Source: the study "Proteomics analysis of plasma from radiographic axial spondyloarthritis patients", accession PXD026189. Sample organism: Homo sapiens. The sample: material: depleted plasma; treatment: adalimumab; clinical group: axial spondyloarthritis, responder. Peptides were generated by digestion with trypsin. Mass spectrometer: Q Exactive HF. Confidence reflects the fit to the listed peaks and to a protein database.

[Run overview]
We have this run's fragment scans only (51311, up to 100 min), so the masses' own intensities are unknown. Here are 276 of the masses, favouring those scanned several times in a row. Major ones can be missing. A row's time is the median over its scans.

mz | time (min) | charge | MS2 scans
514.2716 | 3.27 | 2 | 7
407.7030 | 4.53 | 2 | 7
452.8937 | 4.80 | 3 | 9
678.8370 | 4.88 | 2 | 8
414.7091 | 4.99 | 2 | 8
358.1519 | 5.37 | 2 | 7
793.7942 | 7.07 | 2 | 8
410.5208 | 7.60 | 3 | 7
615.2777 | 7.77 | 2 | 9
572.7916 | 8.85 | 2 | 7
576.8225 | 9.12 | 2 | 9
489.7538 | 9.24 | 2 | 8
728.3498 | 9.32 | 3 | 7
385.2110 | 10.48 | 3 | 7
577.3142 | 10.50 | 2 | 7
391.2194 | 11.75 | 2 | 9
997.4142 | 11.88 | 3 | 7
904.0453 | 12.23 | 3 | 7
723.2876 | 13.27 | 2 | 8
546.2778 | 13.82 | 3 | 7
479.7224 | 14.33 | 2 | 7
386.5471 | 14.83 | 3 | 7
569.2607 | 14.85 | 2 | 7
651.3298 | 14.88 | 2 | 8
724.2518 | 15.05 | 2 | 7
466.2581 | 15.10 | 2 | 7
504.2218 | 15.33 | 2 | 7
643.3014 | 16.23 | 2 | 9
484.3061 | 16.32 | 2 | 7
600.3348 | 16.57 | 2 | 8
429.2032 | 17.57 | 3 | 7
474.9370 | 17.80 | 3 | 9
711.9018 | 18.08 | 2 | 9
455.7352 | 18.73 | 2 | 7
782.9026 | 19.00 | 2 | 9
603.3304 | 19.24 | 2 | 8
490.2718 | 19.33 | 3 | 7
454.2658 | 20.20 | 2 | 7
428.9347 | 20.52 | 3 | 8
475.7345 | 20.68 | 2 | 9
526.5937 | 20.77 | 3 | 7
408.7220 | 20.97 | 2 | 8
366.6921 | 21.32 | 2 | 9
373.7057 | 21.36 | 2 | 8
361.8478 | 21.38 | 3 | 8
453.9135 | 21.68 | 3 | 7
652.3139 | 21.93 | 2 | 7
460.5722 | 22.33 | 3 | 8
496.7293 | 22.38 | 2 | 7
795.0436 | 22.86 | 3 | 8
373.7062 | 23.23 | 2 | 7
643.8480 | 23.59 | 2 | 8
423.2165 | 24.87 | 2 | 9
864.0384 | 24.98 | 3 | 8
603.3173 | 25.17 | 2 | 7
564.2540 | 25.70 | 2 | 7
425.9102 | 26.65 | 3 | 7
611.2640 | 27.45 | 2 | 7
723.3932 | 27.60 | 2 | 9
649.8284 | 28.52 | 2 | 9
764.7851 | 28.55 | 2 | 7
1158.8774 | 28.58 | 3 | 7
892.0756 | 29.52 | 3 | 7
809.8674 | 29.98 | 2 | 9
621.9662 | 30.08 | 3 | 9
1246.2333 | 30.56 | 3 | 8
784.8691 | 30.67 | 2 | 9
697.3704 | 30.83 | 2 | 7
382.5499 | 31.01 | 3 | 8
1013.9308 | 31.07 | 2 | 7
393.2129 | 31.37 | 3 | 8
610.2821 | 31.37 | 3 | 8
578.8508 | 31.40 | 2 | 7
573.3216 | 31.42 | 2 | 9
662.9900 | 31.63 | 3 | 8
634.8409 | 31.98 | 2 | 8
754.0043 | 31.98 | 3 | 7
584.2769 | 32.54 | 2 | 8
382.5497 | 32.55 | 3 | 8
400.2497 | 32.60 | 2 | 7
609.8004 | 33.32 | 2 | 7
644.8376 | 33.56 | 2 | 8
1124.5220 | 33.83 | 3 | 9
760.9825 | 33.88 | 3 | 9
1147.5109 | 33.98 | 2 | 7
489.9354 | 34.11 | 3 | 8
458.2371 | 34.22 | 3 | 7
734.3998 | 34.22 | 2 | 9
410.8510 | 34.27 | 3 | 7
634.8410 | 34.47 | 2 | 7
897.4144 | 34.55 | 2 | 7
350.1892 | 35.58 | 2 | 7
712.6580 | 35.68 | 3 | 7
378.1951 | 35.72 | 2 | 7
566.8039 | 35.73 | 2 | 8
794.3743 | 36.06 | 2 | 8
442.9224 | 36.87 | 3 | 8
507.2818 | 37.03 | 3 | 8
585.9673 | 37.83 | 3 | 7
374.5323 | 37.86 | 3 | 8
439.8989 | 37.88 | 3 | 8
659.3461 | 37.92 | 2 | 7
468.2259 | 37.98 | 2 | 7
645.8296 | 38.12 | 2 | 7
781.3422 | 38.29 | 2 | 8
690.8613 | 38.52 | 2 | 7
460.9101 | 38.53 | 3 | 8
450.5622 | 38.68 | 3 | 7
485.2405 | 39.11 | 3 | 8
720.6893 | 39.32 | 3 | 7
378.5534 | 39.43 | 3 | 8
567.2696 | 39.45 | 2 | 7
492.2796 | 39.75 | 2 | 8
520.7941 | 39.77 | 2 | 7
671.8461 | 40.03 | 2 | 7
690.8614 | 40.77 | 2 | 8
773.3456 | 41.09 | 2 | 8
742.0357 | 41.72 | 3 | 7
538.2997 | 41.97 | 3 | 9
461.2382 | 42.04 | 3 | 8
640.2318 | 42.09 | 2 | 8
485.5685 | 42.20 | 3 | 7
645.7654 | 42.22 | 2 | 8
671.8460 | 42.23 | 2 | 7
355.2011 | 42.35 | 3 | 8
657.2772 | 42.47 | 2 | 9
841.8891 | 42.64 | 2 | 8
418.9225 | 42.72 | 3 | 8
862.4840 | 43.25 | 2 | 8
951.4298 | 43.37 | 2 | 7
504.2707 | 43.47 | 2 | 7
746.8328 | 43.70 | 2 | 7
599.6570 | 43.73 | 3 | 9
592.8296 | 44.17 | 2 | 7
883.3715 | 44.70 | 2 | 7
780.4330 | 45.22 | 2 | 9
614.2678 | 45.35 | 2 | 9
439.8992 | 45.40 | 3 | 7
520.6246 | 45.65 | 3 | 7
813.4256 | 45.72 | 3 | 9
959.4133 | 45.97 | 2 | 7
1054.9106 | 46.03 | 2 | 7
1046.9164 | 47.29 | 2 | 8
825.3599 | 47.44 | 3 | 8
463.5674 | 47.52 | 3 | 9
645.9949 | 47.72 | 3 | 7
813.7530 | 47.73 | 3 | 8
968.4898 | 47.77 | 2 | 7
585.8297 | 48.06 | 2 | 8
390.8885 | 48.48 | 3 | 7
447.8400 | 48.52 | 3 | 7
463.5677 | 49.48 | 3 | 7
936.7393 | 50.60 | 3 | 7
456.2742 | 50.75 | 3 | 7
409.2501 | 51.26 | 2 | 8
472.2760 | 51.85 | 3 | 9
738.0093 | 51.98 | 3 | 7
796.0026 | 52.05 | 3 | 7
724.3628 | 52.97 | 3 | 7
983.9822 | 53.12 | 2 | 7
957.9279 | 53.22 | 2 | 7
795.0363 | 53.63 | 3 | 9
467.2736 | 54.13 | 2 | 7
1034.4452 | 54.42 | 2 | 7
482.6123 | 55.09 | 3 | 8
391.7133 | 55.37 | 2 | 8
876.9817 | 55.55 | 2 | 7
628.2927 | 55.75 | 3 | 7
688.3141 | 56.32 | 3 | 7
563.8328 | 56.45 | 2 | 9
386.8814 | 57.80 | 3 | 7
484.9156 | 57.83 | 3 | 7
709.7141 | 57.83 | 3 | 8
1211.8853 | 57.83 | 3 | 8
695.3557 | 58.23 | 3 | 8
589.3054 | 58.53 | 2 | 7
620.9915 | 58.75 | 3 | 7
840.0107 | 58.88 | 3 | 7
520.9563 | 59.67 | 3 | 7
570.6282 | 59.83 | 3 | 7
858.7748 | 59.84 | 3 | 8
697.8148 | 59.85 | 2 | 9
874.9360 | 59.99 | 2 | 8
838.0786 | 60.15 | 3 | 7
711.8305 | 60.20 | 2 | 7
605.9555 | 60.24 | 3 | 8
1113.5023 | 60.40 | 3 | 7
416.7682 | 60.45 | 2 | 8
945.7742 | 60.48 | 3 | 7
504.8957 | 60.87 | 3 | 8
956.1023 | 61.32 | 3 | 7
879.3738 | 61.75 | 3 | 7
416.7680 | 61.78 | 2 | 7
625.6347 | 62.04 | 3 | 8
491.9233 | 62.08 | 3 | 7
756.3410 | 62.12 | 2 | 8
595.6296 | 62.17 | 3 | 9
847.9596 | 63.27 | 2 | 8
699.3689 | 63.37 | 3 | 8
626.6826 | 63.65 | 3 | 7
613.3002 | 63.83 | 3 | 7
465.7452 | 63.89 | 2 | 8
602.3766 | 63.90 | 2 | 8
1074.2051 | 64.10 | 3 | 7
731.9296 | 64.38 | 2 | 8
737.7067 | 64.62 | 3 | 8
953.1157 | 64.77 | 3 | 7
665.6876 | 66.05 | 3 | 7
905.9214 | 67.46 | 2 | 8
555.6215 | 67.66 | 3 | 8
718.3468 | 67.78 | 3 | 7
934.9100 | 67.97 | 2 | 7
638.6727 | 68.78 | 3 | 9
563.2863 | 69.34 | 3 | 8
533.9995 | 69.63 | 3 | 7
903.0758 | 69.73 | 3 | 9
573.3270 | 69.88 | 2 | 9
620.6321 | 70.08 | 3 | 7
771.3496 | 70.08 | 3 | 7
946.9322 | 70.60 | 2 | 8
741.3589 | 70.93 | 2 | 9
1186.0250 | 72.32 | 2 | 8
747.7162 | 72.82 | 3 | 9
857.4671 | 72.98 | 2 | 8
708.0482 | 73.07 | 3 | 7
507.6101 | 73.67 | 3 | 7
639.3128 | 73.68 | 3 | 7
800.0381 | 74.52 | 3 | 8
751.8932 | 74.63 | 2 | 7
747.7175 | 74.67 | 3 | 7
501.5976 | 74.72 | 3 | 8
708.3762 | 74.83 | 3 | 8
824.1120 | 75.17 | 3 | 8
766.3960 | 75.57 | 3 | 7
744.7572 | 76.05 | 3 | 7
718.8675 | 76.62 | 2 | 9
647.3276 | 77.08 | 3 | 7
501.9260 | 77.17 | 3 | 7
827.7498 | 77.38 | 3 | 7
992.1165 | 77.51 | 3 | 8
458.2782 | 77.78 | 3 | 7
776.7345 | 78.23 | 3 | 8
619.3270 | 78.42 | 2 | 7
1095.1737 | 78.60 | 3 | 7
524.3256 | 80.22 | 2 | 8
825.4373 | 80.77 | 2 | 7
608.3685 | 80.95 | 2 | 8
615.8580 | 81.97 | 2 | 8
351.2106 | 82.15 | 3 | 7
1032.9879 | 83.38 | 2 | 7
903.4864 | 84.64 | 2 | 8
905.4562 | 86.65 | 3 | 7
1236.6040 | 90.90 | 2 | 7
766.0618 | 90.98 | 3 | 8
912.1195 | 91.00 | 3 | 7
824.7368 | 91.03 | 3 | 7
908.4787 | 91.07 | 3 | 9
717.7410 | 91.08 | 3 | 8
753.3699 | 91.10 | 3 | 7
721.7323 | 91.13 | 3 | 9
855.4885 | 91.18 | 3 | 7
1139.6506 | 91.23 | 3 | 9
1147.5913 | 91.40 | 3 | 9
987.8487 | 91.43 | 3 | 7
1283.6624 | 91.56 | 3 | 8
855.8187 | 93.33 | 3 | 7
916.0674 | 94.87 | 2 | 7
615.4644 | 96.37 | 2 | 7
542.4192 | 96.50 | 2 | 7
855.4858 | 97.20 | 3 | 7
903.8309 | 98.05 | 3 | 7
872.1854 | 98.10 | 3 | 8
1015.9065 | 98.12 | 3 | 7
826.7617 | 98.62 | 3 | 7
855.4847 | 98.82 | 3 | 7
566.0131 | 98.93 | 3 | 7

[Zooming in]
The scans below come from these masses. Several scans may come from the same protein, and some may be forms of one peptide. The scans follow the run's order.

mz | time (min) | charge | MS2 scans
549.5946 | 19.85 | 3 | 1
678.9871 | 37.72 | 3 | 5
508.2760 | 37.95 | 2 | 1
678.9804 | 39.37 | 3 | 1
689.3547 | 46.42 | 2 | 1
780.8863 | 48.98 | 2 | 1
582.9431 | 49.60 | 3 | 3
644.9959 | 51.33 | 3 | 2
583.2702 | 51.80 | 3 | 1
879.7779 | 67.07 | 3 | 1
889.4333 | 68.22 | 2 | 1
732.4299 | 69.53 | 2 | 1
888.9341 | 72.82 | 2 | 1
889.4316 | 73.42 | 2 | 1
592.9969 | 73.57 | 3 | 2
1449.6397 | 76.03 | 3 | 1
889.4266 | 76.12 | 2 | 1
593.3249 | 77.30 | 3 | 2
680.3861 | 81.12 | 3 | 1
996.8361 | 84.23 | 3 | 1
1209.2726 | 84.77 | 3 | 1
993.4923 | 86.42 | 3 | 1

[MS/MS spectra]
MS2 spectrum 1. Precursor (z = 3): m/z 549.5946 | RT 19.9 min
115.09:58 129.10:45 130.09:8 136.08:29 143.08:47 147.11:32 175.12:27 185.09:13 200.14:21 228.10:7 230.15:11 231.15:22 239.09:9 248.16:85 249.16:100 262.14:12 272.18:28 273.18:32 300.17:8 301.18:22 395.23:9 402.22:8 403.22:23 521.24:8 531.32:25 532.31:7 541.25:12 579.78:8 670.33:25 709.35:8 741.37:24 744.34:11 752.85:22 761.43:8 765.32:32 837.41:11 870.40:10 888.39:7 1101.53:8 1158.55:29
What each peak is:
y1	147.11
y2	262.14
y5	709.35
y6	837.41
y8	1101.53
y9	1158.55
y9(2+)	579.78
y13(2+)	752.85
b2	143.08
y1-H2O	129.10
y1-NH3	130.09
y13-NH3(2+)	744.34
a2	115.09
Imm-Y	136.08
Best match: AASGTTGTYQEW[+3.9949]KDK
Estimated confidence: good, 85%
Close rivals: something unlisted - speculative, 15%

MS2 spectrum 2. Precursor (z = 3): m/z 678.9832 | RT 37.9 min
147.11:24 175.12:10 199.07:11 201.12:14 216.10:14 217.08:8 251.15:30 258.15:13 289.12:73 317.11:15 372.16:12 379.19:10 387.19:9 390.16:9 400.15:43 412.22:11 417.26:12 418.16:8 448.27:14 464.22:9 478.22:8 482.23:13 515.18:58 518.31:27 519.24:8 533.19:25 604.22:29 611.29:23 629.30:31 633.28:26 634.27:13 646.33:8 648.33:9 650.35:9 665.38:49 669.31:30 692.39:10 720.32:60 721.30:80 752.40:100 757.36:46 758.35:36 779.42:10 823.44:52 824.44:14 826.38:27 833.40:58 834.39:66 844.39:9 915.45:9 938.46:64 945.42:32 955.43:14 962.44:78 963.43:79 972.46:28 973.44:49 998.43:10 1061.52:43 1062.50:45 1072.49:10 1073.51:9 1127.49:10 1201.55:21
What each peak is:
y1	147.11
y4	519.24
y5	633.28
y6	720.32
y7	833.40
y8	962.44
y9	1061.52
b2	251.15
b5	482.23
b6	629.30
b7	757.36
b7(2+)	379.19
b8	844.39
b9	973.44
b11	1201.55
b14(2+)	758.35
y2-H2O	258.15
y3-NH3	387.19
y8-NH3	945.42
b5-H2O	464.22
b6-H2O	611.29
b8-H2O	826.38
b9-H2O	955.43
b9-H2O(2+)	478.22
Best match: IHSGSFQSQ[+0.9840]VELSNDQEK selected as M+1
Estimated confidence: fair, 80%
Close rivals: IHSGSFQSQ[+0.9840]VELSN[+0.9840]DQEK - speculative, 10%; something unlisted - speculative, 10%

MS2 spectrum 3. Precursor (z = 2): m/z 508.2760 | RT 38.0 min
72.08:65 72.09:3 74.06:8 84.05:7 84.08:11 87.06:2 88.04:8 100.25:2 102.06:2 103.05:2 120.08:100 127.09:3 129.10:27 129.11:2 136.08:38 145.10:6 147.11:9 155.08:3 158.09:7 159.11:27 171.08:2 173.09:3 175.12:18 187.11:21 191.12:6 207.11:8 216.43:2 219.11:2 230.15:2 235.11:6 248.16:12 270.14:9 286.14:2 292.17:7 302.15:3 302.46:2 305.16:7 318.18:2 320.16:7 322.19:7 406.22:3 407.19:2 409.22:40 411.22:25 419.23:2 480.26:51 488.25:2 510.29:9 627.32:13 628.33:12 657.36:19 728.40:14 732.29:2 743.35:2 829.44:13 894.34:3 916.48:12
What each peak is:
y1	147.11
y2	248.16
y3	411.22
y4	510.29
y5	657.36
y6	728.40
y7	829.44
y8	916.48
b2	187.11
y1-H2O	129.10
y2-H2O	230.15
y7-H2O(2+)	406.22
b3-H2O	270.14
b5-H2O	488.25
a2	159.11
internal TA-CO	145.10
internal TA-H2O	155.08
internal TA	173.09
internal AF-CO	191.12
internal AF	219.11
internal TAF-H2O	302.15
internal AFV	318.18
internal TAF	320.16
internal STAF	407.19
internal TAFV	419.23
Imm-V	72.08
Imm-T	74.06
Imm-K-NH3	84.08
Imm-F	120.08
Imm-Y	136.08
Best match: VSTAFVYTK
Estimated confidence: firm, 99%
Close rivals: none close
Likely co-fragmented peptide: YKEENDDFASFR [z=3] - y1 175.12, b2 292.17, y2 322.19, y3 409.22, y4 480.26, y5 627.32, b7 894.34

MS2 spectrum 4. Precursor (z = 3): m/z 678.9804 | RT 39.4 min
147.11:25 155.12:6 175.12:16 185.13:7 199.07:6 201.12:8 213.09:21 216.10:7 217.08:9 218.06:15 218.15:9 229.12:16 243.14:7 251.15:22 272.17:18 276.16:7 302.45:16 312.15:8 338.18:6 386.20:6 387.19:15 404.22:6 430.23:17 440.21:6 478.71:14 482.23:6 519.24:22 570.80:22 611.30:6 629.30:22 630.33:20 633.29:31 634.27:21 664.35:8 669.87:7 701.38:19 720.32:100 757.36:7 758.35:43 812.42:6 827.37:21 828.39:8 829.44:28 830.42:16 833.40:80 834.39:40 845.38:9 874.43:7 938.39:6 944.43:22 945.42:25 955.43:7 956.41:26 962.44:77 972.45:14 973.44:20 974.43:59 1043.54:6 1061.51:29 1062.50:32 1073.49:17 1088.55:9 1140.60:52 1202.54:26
What each peak is:
y1	147.11
y2	276.16
y3	404.22
y4	519.24
y5	633.29
y6	720.32
y7	833.40
y8	962.44
y9	1061.51
b2	251.15
b3	338.18
b5	482.23
b6	629.30
b7	758.35
b8	845.38
b9	974.43
b10	1073.49
b11	1202.54
y3-H2O	386.20
y3-NH3	387.19
y8-H2O	944.43
y8-NH3	945.42
b6-H2O	611.30
b8-H2O	827.37
b9-H2O	956.41
b9-H2O(2+)	478.71
internal Q[+0.9840]S-H2O	199.07
internal LS	201.12
internal Q[+0.9840]S	217.08
internal Q[+0.9840]V	229.12
internal EL	243.14
Best match: IHSGSFQ[+0.9840]SQ[+0.9840]VELSNDQEK
Estimated confidence: good, 95%
Close rivals: none close

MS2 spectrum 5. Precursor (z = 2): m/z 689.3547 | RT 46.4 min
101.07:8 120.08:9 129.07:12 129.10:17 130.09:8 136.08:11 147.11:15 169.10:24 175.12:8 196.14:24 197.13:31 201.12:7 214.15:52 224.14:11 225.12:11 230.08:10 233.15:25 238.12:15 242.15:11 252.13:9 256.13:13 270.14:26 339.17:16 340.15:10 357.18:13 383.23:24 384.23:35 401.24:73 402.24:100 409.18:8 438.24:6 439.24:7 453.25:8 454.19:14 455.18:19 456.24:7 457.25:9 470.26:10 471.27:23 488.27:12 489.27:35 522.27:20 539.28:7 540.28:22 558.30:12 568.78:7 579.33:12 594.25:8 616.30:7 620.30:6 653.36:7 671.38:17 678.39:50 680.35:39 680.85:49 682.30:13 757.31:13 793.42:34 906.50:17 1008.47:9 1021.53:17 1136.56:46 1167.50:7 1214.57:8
What each peak is:
y1	147.11
y4	579.33
y5	678.39
y6	793.42
y7	906.50
y8	1021.53
y9	1136.56
y9(2+)	568.78
b2	242.15
b3	357.18
b10(2+)	616.30
y1-H2O	129.10
y1-NH3	130.09
b2-H2O	224.14
b2-NH3	225.12
b3-H2O	339.17
b3-NH3	340.15
b4-H2O	454.19
b4-NH3	455.18
b6-H2O	682.30
b10-NH3	1214.57
a1	101.07
a2	214.15
precursor-H2O(2+)	680.35
precursor-NH3(2+)	680.85
Imm-F	120.08
Best match: QIDDIDVRFQ[+0.9840]K
Estimated confidence: firm, 98%
Close rivals: none close

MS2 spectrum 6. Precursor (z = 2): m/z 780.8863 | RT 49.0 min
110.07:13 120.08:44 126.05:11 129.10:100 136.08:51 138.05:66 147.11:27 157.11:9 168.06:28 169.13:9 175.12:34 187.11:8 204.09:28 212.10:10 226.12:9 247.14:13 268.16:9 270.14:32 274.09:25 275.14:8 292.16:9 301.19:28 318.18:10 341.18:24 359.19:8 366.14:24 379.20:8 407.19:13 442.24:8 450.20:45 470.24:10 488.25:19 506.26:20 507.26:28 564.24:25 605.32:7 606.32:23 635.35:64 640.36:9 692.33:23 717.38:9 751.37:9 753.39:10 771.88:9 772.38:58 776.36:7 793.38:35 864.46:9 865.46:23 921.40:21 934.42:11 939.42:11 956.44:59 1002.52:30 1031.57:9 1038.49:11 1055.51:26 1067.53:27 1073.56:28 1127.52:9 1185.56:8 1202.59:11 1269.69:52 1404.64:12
Relative to scan 3, the neutral mass is about 545.22 Da heavier. Recurring here: scan 3's b2. Shifted by that mass: that scan's y1 to 692.33 (y6 here), y2 to 793.38 (y7 here), y3 to 956.44 (y8 here), y4 to 1055.51 (y9 here), y5 to 1202.59 (y10 here).
What each peak is:
y4	450.20
y5	564.24
y6	692.33
y7	793.38
y8	956.44
y9	1055.51
y10	1202.59
b2	187.11
b4	359.19
b5	506.26
b6	605.32
y7-NH3	776.36
y8-NH3	939.42
y9-NH3	1038.49
y10-NH3	1185.56
b3-H2O	270.14
b4-H2O	341.18
b5-H2O	488.25
precursor-H2O(2+)	771.88
precursor-NH3(2+)	772.38
internal AFV	318.18
internal STAF	407.19
internal YTKN	507.26
Imm-F	120.08
Imm-Y	136.08
Best match: VSTAFVYTKNPNGY
Estimated confidence: firm, 99%
Close rivals: none close

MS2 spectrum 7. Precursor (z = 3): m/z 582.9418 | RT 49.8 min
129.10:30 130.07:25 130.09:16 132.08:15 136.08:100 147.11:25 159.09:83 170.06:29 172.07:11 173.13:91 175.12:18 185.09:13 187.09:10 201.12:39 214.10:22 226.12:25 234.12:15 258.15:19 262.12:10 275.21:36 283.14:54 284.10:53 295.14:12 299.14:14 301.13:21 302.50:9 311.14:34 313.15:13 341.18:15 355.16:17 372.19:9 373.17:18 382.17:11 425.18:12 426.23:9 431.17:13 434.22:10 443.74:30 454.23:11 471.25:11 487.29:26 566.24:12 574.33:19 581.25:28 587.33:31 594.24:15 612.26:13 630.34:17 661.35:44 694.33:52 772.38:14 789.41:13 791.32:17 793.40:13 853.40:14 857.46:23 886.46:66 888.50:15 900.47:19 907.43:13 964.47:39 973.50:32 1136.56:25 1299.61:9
What each peak is:
y1	147.11
y2	275.21
y4	487.29
y6	661.35
y7	789.41
y8	886.46
y8(2+)	443.74
y9	973.50
y10	1136.56
y11	1299.61
b2	301.13
y1-H2O	129.10
y1-NH3	130.09
y7-NH3	772.38
b2-NH3	284.10
b3-NH3	431.17
b4-NH3	594.24
internal SP	185.09
internal PQ	226.12
internal NF-CO	234.12
internal NF	262.12
internal FY-CO	283.14
internal SPQ-H2O	295.14
internal FY	311.14
internal SPQ	313.15
internal PDK	341.18
internal NFY	425.18
internal PQSSPD	612.26
Imm-Y	136.08
Imm-W	159.09
Best match: WNFYYSPQSSPDKK
Estimated confidence: firm, 99%
Close rivals: none close
Likely co-fragmented peptide: SLGNVIM[+15.9949]VC[+57.0215]R [z=2] - y1 175.12, b2 201.12, b3 258.15, b4 372.19, y3 434.22, b5 471.25, y4 581.25, y5 694.33, y8 964.47

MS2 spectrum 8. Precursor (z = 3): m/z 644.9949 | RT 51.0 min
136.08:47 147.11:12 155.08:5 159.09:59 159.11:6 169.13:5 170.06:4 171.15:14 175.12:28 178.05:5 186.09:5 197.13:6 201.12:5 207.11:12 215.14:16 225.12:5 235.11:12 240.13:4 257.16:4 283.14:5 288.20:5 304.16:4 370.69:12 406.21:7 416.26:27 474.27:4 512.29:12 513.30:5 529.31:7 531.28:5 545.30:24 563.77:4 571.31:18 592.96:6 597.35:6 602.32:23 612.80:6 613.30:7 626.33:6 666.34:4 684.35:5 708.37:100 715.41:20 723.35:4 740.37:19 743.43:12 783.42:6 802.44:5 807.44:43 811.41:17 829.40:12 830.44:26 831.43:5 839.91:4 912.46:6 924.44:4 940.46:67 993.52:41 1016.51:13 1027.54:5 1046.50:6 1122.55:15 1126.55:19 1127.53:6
What each peak is:
y1	175.12
y2	288.20
y4	416.26
y5	545.30
y6	708.37
y7	807.44
y8	993.52
y9	1122.55
y15(3+)	592.96
b4	512.29
b5	626.33
b6	740.37
b6(2+)	370.69
b7	811.41
b7(2+)	406.21
b8	940.46
b9	1126.55
b9(2+)	563.77
b10(2+)	613.30
b6-NH3	723.35
a7	783.42
a8	912.46
internal NA	186.09
Imm-Y	136.08
Imm-W	159.09
Best match: RNLQNNAEWVYQ[+0.9840]GAIR
Estimated confidence: firm, 99%
Close rivals: none close

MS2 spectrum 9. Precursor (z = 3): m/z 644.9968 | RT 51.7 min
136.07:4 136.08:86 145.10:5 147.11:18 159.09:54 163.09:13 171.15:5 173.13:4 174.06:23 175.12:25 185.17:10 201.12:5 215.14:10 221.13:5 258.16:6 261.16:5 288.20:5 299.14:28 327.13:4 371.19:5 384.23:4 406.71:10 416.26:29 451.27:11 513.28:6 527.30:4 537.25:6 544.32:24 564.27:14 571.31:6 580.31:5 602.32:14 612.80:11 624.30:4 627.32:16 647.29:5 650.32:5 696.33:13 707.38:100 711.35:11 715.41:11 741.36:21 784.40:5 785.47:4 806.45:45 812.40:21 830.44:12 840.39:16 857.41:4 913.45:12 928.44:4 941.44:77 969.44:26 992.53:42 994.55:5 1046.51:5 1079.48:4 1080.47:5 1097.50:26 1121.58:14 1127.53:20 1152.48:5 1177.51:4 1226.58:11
Same precursor as scan 8. A modification may sit on another residue here, which would move the fragments between the two sites. The peaks in common include scan 8's y1, y2 and y4.
What each peak is:
y1	175.12
y2	288.20
y4	416.26
y5	544.32
y6	707.38
y7	806.45
y8	992.53
y9	1121.58
b3	384.23
b4	513.28
b5	627.32
b6	741.36
b6(2+)	371.19
b7	812.40
b7(2+)	406.71
b8	941.44
b9	1127.53
b9(2+)	564.27
a8	913.45
Imm-Y	136.08
Imm-W	159.09
Best match: RNLQ[+0.9840]NNAEWVYQGAIR
Estimated confidence: fair, 80%
Close rivals: RNLQN[+0.9840]NAEWVYQGAIR - speculative, 10%; RN[+0.9840]LQNNAEWVYQGAIR - speculative, 10%

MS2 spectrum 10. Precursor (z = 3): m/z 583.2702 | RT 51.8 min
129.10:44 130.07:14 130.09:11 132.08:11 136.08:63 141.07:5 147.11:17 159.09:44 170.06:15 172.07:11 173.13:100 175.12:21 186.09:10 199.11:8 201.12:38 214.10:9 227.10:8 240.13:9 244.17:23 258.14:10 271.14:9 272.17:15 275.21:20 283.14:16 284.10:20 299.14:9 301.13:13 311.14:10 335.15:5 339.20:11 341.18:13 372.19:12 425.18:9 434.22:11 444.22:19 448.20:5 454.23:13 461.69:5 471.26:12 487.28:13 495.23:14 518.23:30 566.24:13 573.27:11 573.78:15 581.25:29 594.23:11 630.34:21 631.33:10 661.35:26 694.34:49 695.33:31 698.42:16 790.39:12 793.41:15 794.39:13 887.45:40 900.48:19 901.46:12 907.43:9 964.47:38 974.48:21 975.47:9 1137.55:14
Relative to scan 7, this peptide measures about 0.99 Da heavier. The peaks in common include that scan's b2, y1, y2, y4 and y6. Shifted by that mass, divided by the ion's charge: that scan's y7 to 790.39, y8 to 887.45, y8(2+) to 444.22, y9 to 974.48, y10 to 1137.55.
What each peak is:
y1	147.11
y2	275.21
y4	487.28
y6	661.35
y7	790.39
y8	887.45
y8(2+)	444.22
y9	974.48
y10	1137.55
b2	301.13
b3	448.20
y1-H2O	129.10
y1-NH3	130.09
b2-NH3	284.10
b4-NH3	594.23
internal PDK	341.18
internal NFY	425.18
Imm-Y	136.08
Imm-W	159.09
Best match: WNFYYSPQ[+0.9840]SSPDKK
Estimated confidence: firm, 99%
Close rivals: none close

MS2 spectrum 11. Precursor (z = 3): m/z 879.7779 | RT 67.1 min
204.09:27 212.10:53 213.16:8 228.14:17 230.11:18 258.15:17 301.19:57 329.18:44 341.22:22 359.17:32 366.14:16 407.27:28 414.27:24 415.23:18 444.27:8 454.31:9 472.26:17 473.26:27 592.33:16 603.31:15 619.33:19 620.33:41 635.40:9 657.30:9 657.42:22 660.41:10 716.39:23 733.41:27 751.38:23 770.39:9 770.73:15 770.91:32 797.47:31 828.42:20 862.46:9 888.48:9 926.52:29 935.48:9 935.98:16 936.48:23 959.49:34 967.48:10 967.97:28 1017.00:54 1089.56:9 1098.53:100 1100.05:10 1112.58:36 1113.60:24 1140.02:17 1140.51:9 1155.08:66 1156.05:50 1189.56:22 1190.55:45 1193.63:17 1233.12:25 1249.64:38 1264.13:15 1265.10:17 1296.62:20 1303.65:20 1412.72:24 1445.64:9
What each peak is:
y6	660.41
y7	797.47
y8	926.52
y9	1112.58
y10	1249.64
y11	1412.72
y12(2+)	770.91
y13(2+)	828.42
y15(2+)	959.49
y16(2+)	1017.00
y17(2+)	1098.53
y18(2+)	1155.08
y20(2+)	1233.12
b3	230.11
b4	329.18
b3-H2O	212.10
a4	301.19
internal TGV	258.15
Best match: ATGVLYDYVN[+0.9840]KYHWEHTGLTLR
Estimated confidence: firm, 98%
Close rivals: none close

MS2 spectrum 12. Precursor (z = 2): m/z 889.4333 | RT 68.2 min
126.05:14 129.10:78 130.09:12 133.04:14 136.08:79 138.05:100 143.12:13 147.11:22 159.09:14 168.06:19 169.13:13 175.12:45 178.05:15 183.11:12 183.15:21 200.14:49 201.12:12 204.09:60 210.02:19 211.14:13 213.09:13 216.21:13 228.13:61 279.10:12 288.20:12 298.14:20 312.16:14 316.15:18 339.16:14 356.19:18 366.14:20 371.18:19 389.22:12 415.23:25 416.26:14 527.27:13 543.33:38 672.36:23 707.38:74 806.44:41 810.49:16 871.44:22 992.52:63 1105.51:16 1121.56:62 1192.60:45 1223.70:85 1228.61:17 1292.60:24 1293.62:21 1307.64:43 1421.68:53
What each peak is:
y1	175.12
y2	288.20
y4	416.26
y6	707.38
y7	806.44
y8	992.52
y9	1121.56
y10	1192.60
y11	1307.64
y12	1421.68
b2	228.13
b3	356.19
b3-NH3	339.16
a2	200.14
Imm-Y	136.08
Imm-W	159.09
Best match: NLQNN[+0.9840]AEWVYQGAIR selected as M+1
Estimated confidence: good, 90%
Close rivals: none close

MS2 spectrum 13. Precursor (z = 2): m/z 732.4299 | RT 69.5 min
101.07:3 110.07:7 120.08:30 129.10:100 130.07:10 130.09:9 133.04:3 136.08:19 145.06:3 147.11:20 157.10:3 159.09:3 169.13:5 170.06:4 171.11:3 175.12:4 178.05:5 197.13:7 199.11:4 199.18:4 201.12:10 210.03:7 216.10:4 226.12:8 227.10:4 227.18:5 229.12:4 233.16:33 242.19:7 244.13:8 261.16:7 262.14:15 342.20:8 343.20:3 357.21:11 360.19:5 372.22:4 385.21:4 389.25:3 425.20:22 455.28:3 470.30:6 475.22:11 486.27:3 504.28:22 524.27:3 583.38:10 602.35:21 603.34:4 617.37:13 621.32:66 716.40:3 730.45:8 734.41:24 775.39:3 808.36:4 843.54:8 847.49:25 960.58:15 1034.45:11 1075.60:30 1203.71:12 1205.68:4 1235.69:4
What each peak is:
y1	147.11
y2	262.14
y3	425.20
y4	524.27
y5	621.32
y6	734.41
y7	847.49
y8	960.58
y9	1075.60
y10	1203.71
y10(2+)	602.35
b2	261.16
b3	389.25
b4	504.28
b5	617.37
b6	730.45
b7	843.54
y1-H2O	129.10
y1-NH3	130.09
y2-H2O	244.13
y6-H2O	716.40
b3-NH3	372.22
b4-H2O	486.27
b6-NH3(2+)	357.21
a2	233.16
internal PV-CO	169.13
internal PV	197.13
internal II-CO	199.18
internal N[+0.9840]I-CO	201.12
internal II	227.18
internal N[+0.9840]I	229.12
internal LK	242.19
internal N[+0.9840]II	342.20
internal PVY	360.19
internal N[+0.9840]IIL	455.28
internal LKN[+0.9840]I	470.30
internal PVYD	475.22
Imm-F	120.08
Imm-Y	136.08
Best match: FLKN[+0.9840]IILPVYDK
Estimated confidence: firm, 99%
Close rivals: none close

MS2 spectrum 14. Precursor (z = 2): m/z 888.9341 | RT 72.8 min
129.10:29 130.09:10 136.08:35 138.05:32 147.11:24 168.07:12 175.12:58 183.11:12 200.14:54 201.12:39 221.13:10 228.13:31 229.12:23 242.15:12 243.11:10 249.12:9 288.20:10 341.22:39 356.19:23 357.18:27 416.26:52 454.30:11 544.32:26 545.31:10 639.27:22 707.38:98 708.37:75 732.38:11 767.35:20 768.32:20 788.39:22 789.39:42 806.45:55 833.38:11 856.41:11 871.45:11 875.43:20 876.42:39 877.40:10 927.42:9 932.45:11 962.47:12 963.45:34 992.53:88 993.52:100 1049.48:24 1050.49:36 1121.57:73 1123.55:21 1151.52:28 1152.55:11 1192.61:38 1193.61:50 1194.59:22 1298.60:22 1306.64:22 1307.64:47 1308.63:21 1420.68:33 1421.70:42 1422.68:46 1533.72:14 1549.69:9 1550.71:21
What each peak is:
y1	175.12
y2	288.20
y4	416.26
y5	544.32
y6	707.38
y7	806.45
y8	992.53
y9	1121.57
y10	1192.61
y11	1306.64
y12	1420.68
b2	228.13
b3	357.18
b6-NH3	639.27
b7-NH3	768.32
a2	200.14
internal GAI	242.15
Imm-Y	136.08
y10+i	1193.61
Best match: NLQ[+0.9840]NNAEWVYQGAIR
Estimated confidence: speculative, 35%
Close rivals: NLQN[+0.9840]NAEWVYQGAIR - speculative, 25%; NLQNN[+0.9840]AEWVYQGAIR - speculative, 20%; N[+0.9840]LQNNAEWVYQGAIR - speculative, 20%

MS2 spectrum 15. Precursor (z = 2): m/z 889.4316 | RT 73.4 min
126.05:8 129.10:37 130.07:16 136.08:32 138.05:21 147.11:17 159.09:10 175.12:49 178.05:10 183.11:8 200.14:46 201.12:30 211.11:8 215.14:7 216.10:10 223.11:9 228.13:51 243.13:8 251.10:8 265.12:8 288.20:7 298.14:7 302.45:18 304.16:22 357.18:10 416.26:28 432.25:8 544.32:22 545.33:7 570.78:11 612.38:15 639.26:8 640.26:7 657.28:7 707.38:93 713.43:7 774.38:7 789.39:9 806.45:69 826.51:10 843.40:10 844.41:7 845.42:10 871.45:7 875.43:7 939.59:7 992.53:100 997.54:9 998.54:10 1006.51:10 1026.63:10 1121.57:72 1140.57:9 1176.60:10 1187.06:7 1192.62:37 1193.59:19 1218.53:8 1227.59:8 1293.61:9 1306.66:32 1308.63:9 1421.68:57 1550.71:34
Compared with scan 8, the neutral mass is about 155.11 Da lighter. Shared peaks include scan 8's y1, y2 and y4. Shifted by that mass: that scan's b4 to 357.18 (b3 here).
What each peak is:
y1	175.12
y2	288.20
y4	416.26
y5	544.32
y6	707.38
y7	806.45
y8	992.53
y9	1121.57
y10	1192.62
y11	1306.66
y12	1421.68
y13	1550.71
b2	228.13
b3	357.18
b6	657.28
b2-NH3	211.11
b6-H2O	639.26
b6-NH3	640.26
a2	200.14
internal LQ[+0.9840]-CO	215.14
internal LQ[+0.9840]	243.13
Imm-Y	136.08
Imm-W	159.09
Best match: NLQ[+0.9840]N[+0.9840]NAEWVYQGAIR
Estimated confidence: firm, 98%
Close rivals: none close

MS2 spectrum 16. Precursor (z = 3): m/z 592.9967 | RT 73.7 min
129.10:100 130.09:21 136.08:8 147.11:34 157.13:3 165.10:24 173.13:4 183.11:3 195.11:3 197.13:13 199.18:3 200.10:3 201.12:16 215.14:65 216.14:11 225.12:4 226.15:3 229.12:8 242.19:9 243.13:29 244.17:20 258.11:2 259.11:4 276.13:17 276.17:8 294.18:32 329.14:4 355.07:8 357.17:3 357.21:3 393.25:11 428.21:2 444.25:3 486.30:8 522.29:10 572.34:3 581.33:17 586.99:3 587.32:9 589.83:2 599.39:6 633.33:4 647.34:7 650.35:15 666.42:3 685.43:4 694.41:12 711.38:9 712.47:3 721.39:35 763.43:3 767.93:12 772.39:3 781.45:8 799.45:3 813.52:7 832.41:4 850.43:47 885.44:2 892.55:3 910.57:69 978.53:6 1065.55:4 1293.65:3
What each peak is:
y1	147.11
y2	294.18
y3	393.25
y3(2+)	197.13
y4	522.29
y5	650.35
y6	721.39
y7	850.43
y8	978.53
y9	1065.55
y10(2+)	589.83
y11	1293.65
y11(2+)	647.34
y12(2+)	711.38
y13(2+)	767.93
b2	243.13
b7	799.45
y1-H2O	129.10
y1-NH3	130.09
y2-H2O	276.17
y5-NH3	633.33
y7-H2O	832.41
b2-H2O	225.12
b5-H2O	581.33
b6-H2O	694.41
b7-H2O	781.45
a2	215.14
precursor-H2O(3+)	586.99
precursor-NH3(3+)	587.32
internal LS-CO	173.13
internal LS-H2O	183.11
internal AQ	200.10
internal LS	201.12
internal DL	229.12
internal LK	242.19
internal QE	258.11
internal EAQ	329.14
internal LKD	357.21
internal AQEV	428.21
internal KDLS	444.25
Best match: ELLKDLSKEAQEVFK
Estimated confidence: firm, 99%
Close rivals: none close
Likely co-fragmented peptide: FQPTLLTLPR [z=2] - b2 276.13, y4 486.30, y5 599.39, y6 712.47, y7 813.52, y8 910.57

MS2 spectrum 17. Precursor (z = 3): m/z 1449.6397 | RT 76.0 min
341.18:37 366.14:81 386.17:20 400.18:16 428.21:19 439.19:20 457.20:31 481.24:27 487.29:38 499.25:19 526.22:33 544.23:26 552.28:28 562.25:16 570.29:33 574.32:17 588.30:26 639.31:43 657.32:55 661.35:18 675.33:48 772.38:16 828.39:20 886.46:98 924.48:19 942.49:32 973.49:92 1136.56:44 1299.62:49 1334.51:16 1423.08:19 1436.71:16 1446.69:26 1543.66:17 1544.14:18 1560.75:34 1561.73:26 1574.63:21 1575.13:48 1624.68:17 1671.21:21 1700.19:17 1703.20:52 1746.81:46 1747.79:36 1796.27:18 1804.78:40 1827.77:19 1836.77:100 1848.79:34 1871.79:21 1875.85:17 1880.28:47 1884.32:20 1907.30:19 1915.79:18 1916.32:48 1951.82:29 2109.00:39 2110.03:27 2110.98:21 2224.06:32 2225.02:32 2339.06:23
Relative to scan 7, this peptide measures about 2600.09 Da heavier. The peaks in common include scan 7's y4, y6, y8, y9, y10 and y11.
What each peak is:
y4	487.29
y5	574.32
y6	661.35
y8	886.46
y9	973.49
y10	1136.56
y11	1299.62
y12	1446.69
y13	1560.75
y14	1746.81
y17	2109.00
y18	2224.06
y19	2339.06
y23(2+)	1423.08
y26(2+)	1574.63
y29(2+)	1703.20
y32(2+)	1836.77
y33(2+)	1880.28
y34(2+)	1915.79
b7	588.30
b8	675.33
b9	772.38
b11	942.49
y29-CH4SO(2+)	1671.21
y32-H2O(2+)	1827.77
y33-NH3(2+)	1871.79
y34-NH3(2+)	1907.30
b4-H2O	341.18
b5-H2O	428.21
b6-H2O	499.25
b7-H2O	570.29
b8-H2O	657.32
b11-H2O	924.48
b20-H2O	1875.85
internal SPQS	400.18
y26(2+)+i	1575.13
Best match: GISTSAASPAVGTVGMDM[+15.9949]DEDDDFSKWNFYYSPQSSPDKK
Estimated confidence: fair, 70%
Close rivals: GISTSAASPAVGTVGM[+15.9949]DMDEDDDFSKWNFYYSPQSSPDKK - speculative, 30%

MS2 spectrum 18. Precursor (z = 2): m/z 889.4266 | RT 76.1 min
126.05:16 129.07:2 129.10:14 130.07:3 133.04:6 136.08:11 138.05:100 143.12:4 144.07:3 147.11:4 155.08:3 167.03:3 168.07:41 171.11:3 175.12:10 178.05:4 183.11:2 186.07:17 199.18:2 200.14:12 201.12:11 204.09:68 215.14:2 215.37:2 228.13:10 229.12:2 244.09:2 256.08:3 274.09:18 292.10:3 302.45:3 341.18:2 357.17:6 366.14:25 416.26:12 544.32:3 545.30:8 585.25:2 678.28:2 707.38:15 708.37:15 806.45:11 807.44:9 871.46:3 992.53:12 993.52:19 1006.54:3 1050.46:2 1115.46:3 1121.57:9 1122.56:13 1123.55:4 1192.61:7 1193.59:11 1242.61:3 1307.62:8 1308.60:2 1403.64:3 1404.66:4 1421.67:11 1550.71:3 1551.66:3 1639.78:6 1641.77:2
Same precursor as scan 15, but 3 min later. A modification may sit on another residue here, which would move the fragments between the two sites. The peaks in common include scan 15's b2, b3, y1, y4, y12 and y13.
What each peak is:
y1	175.12
y4	416.26
y5	545.30
y6	708.37
y7	807.44
y8	993.52
y9	1122.56
y10	1193.59
y11	1307.62
y12	1421.67
y13	1550.71
b2	228.13
b3	357.17
b5	585.25
y12-H2O	1403.64
y12-NH3	1404.66
a2	200.14
Imm-Y	136.08
Best match: NLQ[+0.9840]NNAEWVYQ[+0.9840]GAIR
Estimated confidence: good, 85%
Close rivals: N[+0.9840]LQNNAEWVYQ[+0.9840]GAIR - speculative, 10%

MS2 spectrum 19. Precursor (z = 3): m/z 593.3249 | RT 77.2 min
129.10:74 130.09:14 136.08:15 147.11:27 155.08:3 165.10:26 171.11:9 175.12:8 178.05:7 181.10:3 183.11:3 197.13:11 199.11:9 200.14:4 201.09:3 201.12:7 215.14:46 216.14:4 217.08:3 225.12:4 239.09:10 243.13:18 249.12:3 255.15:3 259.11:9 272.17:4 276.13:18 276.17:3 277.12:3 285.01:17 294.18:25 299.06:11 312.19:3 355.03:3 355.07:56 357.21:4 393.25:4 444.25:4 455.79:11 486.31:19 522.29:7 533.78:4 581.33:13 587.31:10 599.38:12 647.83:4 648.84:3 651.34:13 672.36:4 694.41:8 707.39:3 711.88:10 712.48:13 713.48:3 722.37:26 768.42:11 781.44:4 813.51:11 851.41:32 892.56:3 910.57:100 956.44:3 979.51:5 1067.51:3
Relative to scan 16, this peptide measures about 0.98 Da heavier. The peaks in common include that scan's b2, y1, y2, y3, y3(2+) and y4. Shifted by that mass, divided by the ion's charge: scan 16's y5 to 651.34, y6 to 722.37, y7 to 851.41, y8 to 979.51, y11(2+) to 647.83.
What each peak is:
y1	147.11
y2	294.18
y3	393.25
y3(2+)	197.13
y4	522.29
y5	651.34
y6	722.37
y7	851.41
y8	979.51
y9(2+)	533.78
y11(2+)	647.83
y12(2+)	711.88
y13(2+)	768.42
b2	243.13
y1-H2O	129.10
y1-NH3	130.09
b2-H2O	225.12
b5-H2O	581.33
b6-H2O	694.41
b7-H2O	781.44
a2	215.14
precursor-H2O(3+)	587.31
internal LKD	357.21
internal KDLS	444.25
Best match: ELLKDLSKEAQ[+0.9840]EVFK
Estimated confidence: firm, 99%
Close rivals: none close

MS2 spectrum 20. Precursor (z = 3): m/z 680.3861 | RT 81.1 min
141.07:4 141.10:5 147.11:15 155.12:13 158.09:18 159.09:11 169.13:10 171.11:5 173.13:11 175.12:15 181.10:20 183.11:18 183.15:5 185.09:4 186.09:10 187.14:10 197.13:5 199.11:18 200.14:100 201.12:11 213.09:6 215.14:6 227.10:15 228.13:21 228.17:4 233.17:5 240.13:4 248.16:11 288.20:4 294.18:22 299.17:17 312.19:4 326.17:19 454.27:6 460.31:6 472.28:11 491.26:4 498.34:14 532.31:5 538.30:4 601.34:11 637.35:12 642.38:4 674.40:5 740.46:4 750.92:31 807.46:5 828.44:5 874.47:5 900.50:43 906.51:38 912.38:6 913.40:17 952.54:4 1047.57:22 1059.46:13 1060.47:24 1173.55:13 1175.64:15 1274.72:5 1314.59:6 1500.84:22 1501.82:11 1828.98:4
What each peak is:
y1	147.11
y2	248.16
y4	460.31
y8	900.50
y9	1047.57
y13	1500.84
y13(2+)	750.92
y14(2+)	807.46
y16(2+)	906.51
b2	228.13
a2	200.14
internal LPT-H2O	294.18
internal LPT	312.19
internal PEV	326.17
internal PEVK	454.27
internal PEVKF	601.34
internal PTLPEV	637.35
Best match: NLPTLPEVKFPEVDVLTK
Estimated confidence: firm, 99%
Close rivals: none close

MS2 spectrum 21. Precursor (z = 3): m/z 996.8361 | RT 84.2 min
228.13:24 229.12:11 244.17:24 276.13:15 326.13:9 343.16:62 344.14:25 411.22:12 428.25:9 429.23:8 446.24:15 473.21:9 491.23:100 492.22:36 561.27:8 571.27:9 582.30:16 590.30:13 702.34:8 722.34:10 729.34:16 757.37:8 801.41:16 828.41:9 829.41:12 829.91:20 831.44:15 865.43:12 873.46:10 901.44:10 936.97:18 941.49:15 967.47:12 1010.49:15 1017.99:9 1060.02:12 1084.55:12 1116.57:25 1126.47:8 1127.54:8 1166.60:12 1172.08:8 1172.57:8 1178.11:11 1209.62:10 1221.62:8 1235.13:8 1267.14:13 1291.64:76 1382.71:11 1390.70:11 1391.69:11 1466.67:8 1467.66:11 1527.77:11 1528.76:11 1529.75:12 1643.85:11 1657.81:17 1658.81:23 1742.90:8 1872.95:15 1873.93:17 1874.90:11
What each peak is:
y4	491.23
y5	590.30
y7	831.44
y11	1291.64
y12	1390.70
y13	1527.77
y16	1872.95
y16(2+)	936.97
y17(2+)	1010.49
y18(2+)	1060.02
y21(2+)	1209.62
y22(2+)	1267.14
b2	228.13
b3	343.16
b5	571.27
b7	757.37
b10	1116.57
y4-H2O	473.21
y14-NH3	1657.81
y14-NH3(2+)	829.41
y22-CH4SO(2+)	1235.13
b3-NH3	326.13
internal DL	229.12
internal DLN[+0.9840]	344.14
internal PTFHV	582.30
y14-NH3(2+)+i	829.91
y13+i	1528.76
y14-NH3+i	1658.81
Best match: LNDLN[+0.9840]SVLVM[+15.9949]PTFHVPFTDLQVPSC[+57.0215]K
Estimated confidence: good, 95%
Close rivals: none close

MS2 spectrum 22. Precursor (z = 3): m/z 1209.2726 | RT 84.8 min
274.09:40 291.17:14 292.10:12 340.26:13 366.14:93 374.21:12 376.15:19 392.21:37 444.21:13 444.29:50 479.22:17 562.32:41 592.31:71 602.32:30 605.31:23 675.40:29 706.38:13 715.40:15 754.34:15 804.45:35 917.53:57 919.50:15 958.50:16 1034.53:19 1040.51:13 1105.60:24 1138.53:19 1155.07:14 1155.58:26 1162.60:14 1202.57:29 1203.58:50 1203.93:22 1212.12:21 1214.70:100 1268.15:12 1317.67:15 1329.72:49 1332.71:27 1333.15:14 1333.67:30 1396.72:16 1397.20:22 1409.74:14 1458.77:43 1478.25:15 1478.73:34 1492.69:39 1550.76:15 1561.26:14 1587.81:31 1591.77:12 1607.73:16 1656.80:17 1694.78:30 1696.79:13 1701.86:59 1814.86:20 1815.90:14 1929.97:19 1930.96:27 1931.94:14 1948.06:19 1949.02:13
What each peak is:
y4	444.29
y6	706.38
y8	919.50
y9	1034.53
y12	1332.71
y14(2+)	804.45
y19(2+)	1040.51
y21(2+)	1155.07
y23(2+)	1268.15
y25(2+)	1396.72
y26(2+)	1478.25
b4	444.21
b11	1317.67
b17	1931.94
b28(2+)	1591.77
b20-H2O(2+)	1138.53
precursor-NH3(3+)	1203.58
y21(2+)+i	1155.58
Best match: DKAQ[+0.9840]NLYQELLTQEGQASFQGLKDNVFDGLVR
Estimated confidence: fair, 70%
Close rivals: something unlisted - speculative, 30%

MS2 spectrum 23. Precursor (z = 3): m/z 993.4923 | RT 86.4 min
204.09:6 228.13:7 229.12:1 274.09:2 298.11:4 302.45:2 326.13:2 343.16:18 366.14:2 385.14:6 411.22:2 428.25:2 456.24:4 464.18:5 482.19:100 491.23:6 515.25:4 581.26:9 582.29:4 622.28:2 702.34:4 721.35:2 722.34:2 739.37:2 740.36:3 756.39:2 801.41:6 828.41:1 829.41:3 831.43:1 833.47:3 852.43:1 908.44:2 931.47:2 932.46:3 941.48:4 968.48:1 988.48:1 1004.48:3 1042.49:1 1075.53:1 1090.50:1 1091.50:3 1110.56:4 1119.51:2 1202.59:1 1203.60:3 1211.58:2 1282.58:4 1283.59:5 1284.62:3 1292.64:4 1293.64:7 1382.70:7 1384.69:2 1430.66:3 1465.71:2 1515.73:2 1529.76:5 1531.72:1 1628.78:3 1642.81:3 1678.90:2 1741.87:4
What each peak is:
y2	298.11
y3	385.14
y4	482.19
y5	581.26
y11	1282.58
y16(2+)	932.46
b2	228.13
b3	343.16
b4	456.24
b7	756.39
y4-H2O	464.18
b3-NH3	326.13
a4	428.25
internal DL	229.12
internal PFTDLQ	702.34
y11+i	1283.59
Best match: LNDLNSVLVM[+15.9949]PTFHVPFTDLQVPSC[+47.9847]K
Estimated confidence: speculative, 35%
Close rivals: something unlisted - fair, 65%

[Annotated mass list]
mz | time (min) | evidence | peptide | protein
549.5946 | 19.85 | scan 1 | AASGTTGTYQEW[+3.9949]KDK | APOB
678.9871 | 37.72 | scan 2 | IHSGSFQSQ[+0.9840]VELSNDQEK selected as M+1 (modification uncertain) | APOB
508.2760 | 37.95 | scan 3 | VSTAFVYTK | APOB
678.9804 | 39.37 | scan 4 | IHSGSFQ[+0.9840]SQ[+0.9840]VELSNDQEK | APOB
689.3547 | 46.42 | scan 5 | QIDDIDVRFQ[+0.9840]K | APOB
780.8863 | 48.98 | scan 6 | VSTAFVYTKNPNGY | APOB
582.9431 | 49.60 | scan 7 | WNFYYSPQSSPDKK | APOB
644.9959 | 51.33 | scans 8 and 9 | RNLQNNAEWVYQ[+0.9840]GAIR | APOB
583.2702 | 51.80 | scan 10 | WNFYYSPQ[+0.9840]SSPDKK | APOB
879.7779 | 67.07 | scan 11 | ATGVLYDYVN[+0.9840]KYHWEHTGLTLR | APOB
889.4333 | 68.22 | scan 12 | NLQNN[+0.9840]AEWVYQGAIR selected as M+1 | APOB
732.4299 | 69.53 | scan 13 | FLKN[+0.9840]IILPVYDK | APOB
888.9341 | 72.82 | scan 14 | NLQ[+0.9840]NNAEWVYQGAIR (site uncertain) | APOB
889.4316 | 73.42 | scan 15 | NLQ[+0.9840]N[+0.9840]NAEWVYQGAIR | APOB
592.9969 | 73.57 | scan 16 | ELLKDLSKEAQEVFK | APOB
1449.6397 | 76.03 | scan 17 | GISTSAASPAVGTVGMDM[+15.9949]DEDDDFSKWNFYYSPQSSPDKK (site uncertain) | APOB
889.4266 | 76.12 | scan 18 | NLQ[+0.9840]NNAEWVYQ[+0.9840]GAIR (site uncertain) | APOB
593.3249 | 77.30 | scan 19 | ELLKDLSKEAQ[+0.9840]EVFK | APOB
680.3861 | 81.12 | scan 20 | NLPTLPEVKFPEVDVLTK | APOB
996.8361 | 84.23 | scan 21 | LNDLN[+0.9840]SVLVM[+15.9949]PTFHVPFTDLQVPSC[+57.0215]K | APOB
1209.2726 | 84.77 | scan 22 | DKAQ[+0.9840]NLYQELLTQEGQASFQGLKDNVFDGLVR (uncertain) | APOB, if the peptide is right
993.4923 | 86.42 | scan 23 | LNDLNSVLVM[+15.9949]PTFHVPFTDLQVPSC[+47.9847]K (only a guess) | APOB, if the peptide is right

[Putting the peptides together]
- Scans 1, 2, 3, 4, 5, 6, 7, 8, 9, 10, 11, 12, 13, 14, 15, 16, 17, 18, 19, 20 and 21: 14 peptides of Apolipoprotein B-100 (APOB, P04114). These scans cover residues 3639-3656, 3671-3682, 3704-3717, 3737-3762, 3782-3799, 3996-4035, 4077-4098, 4106-4147 and 4271-4285 of its 4563 residues. Scans 22 and 23 may belong here too.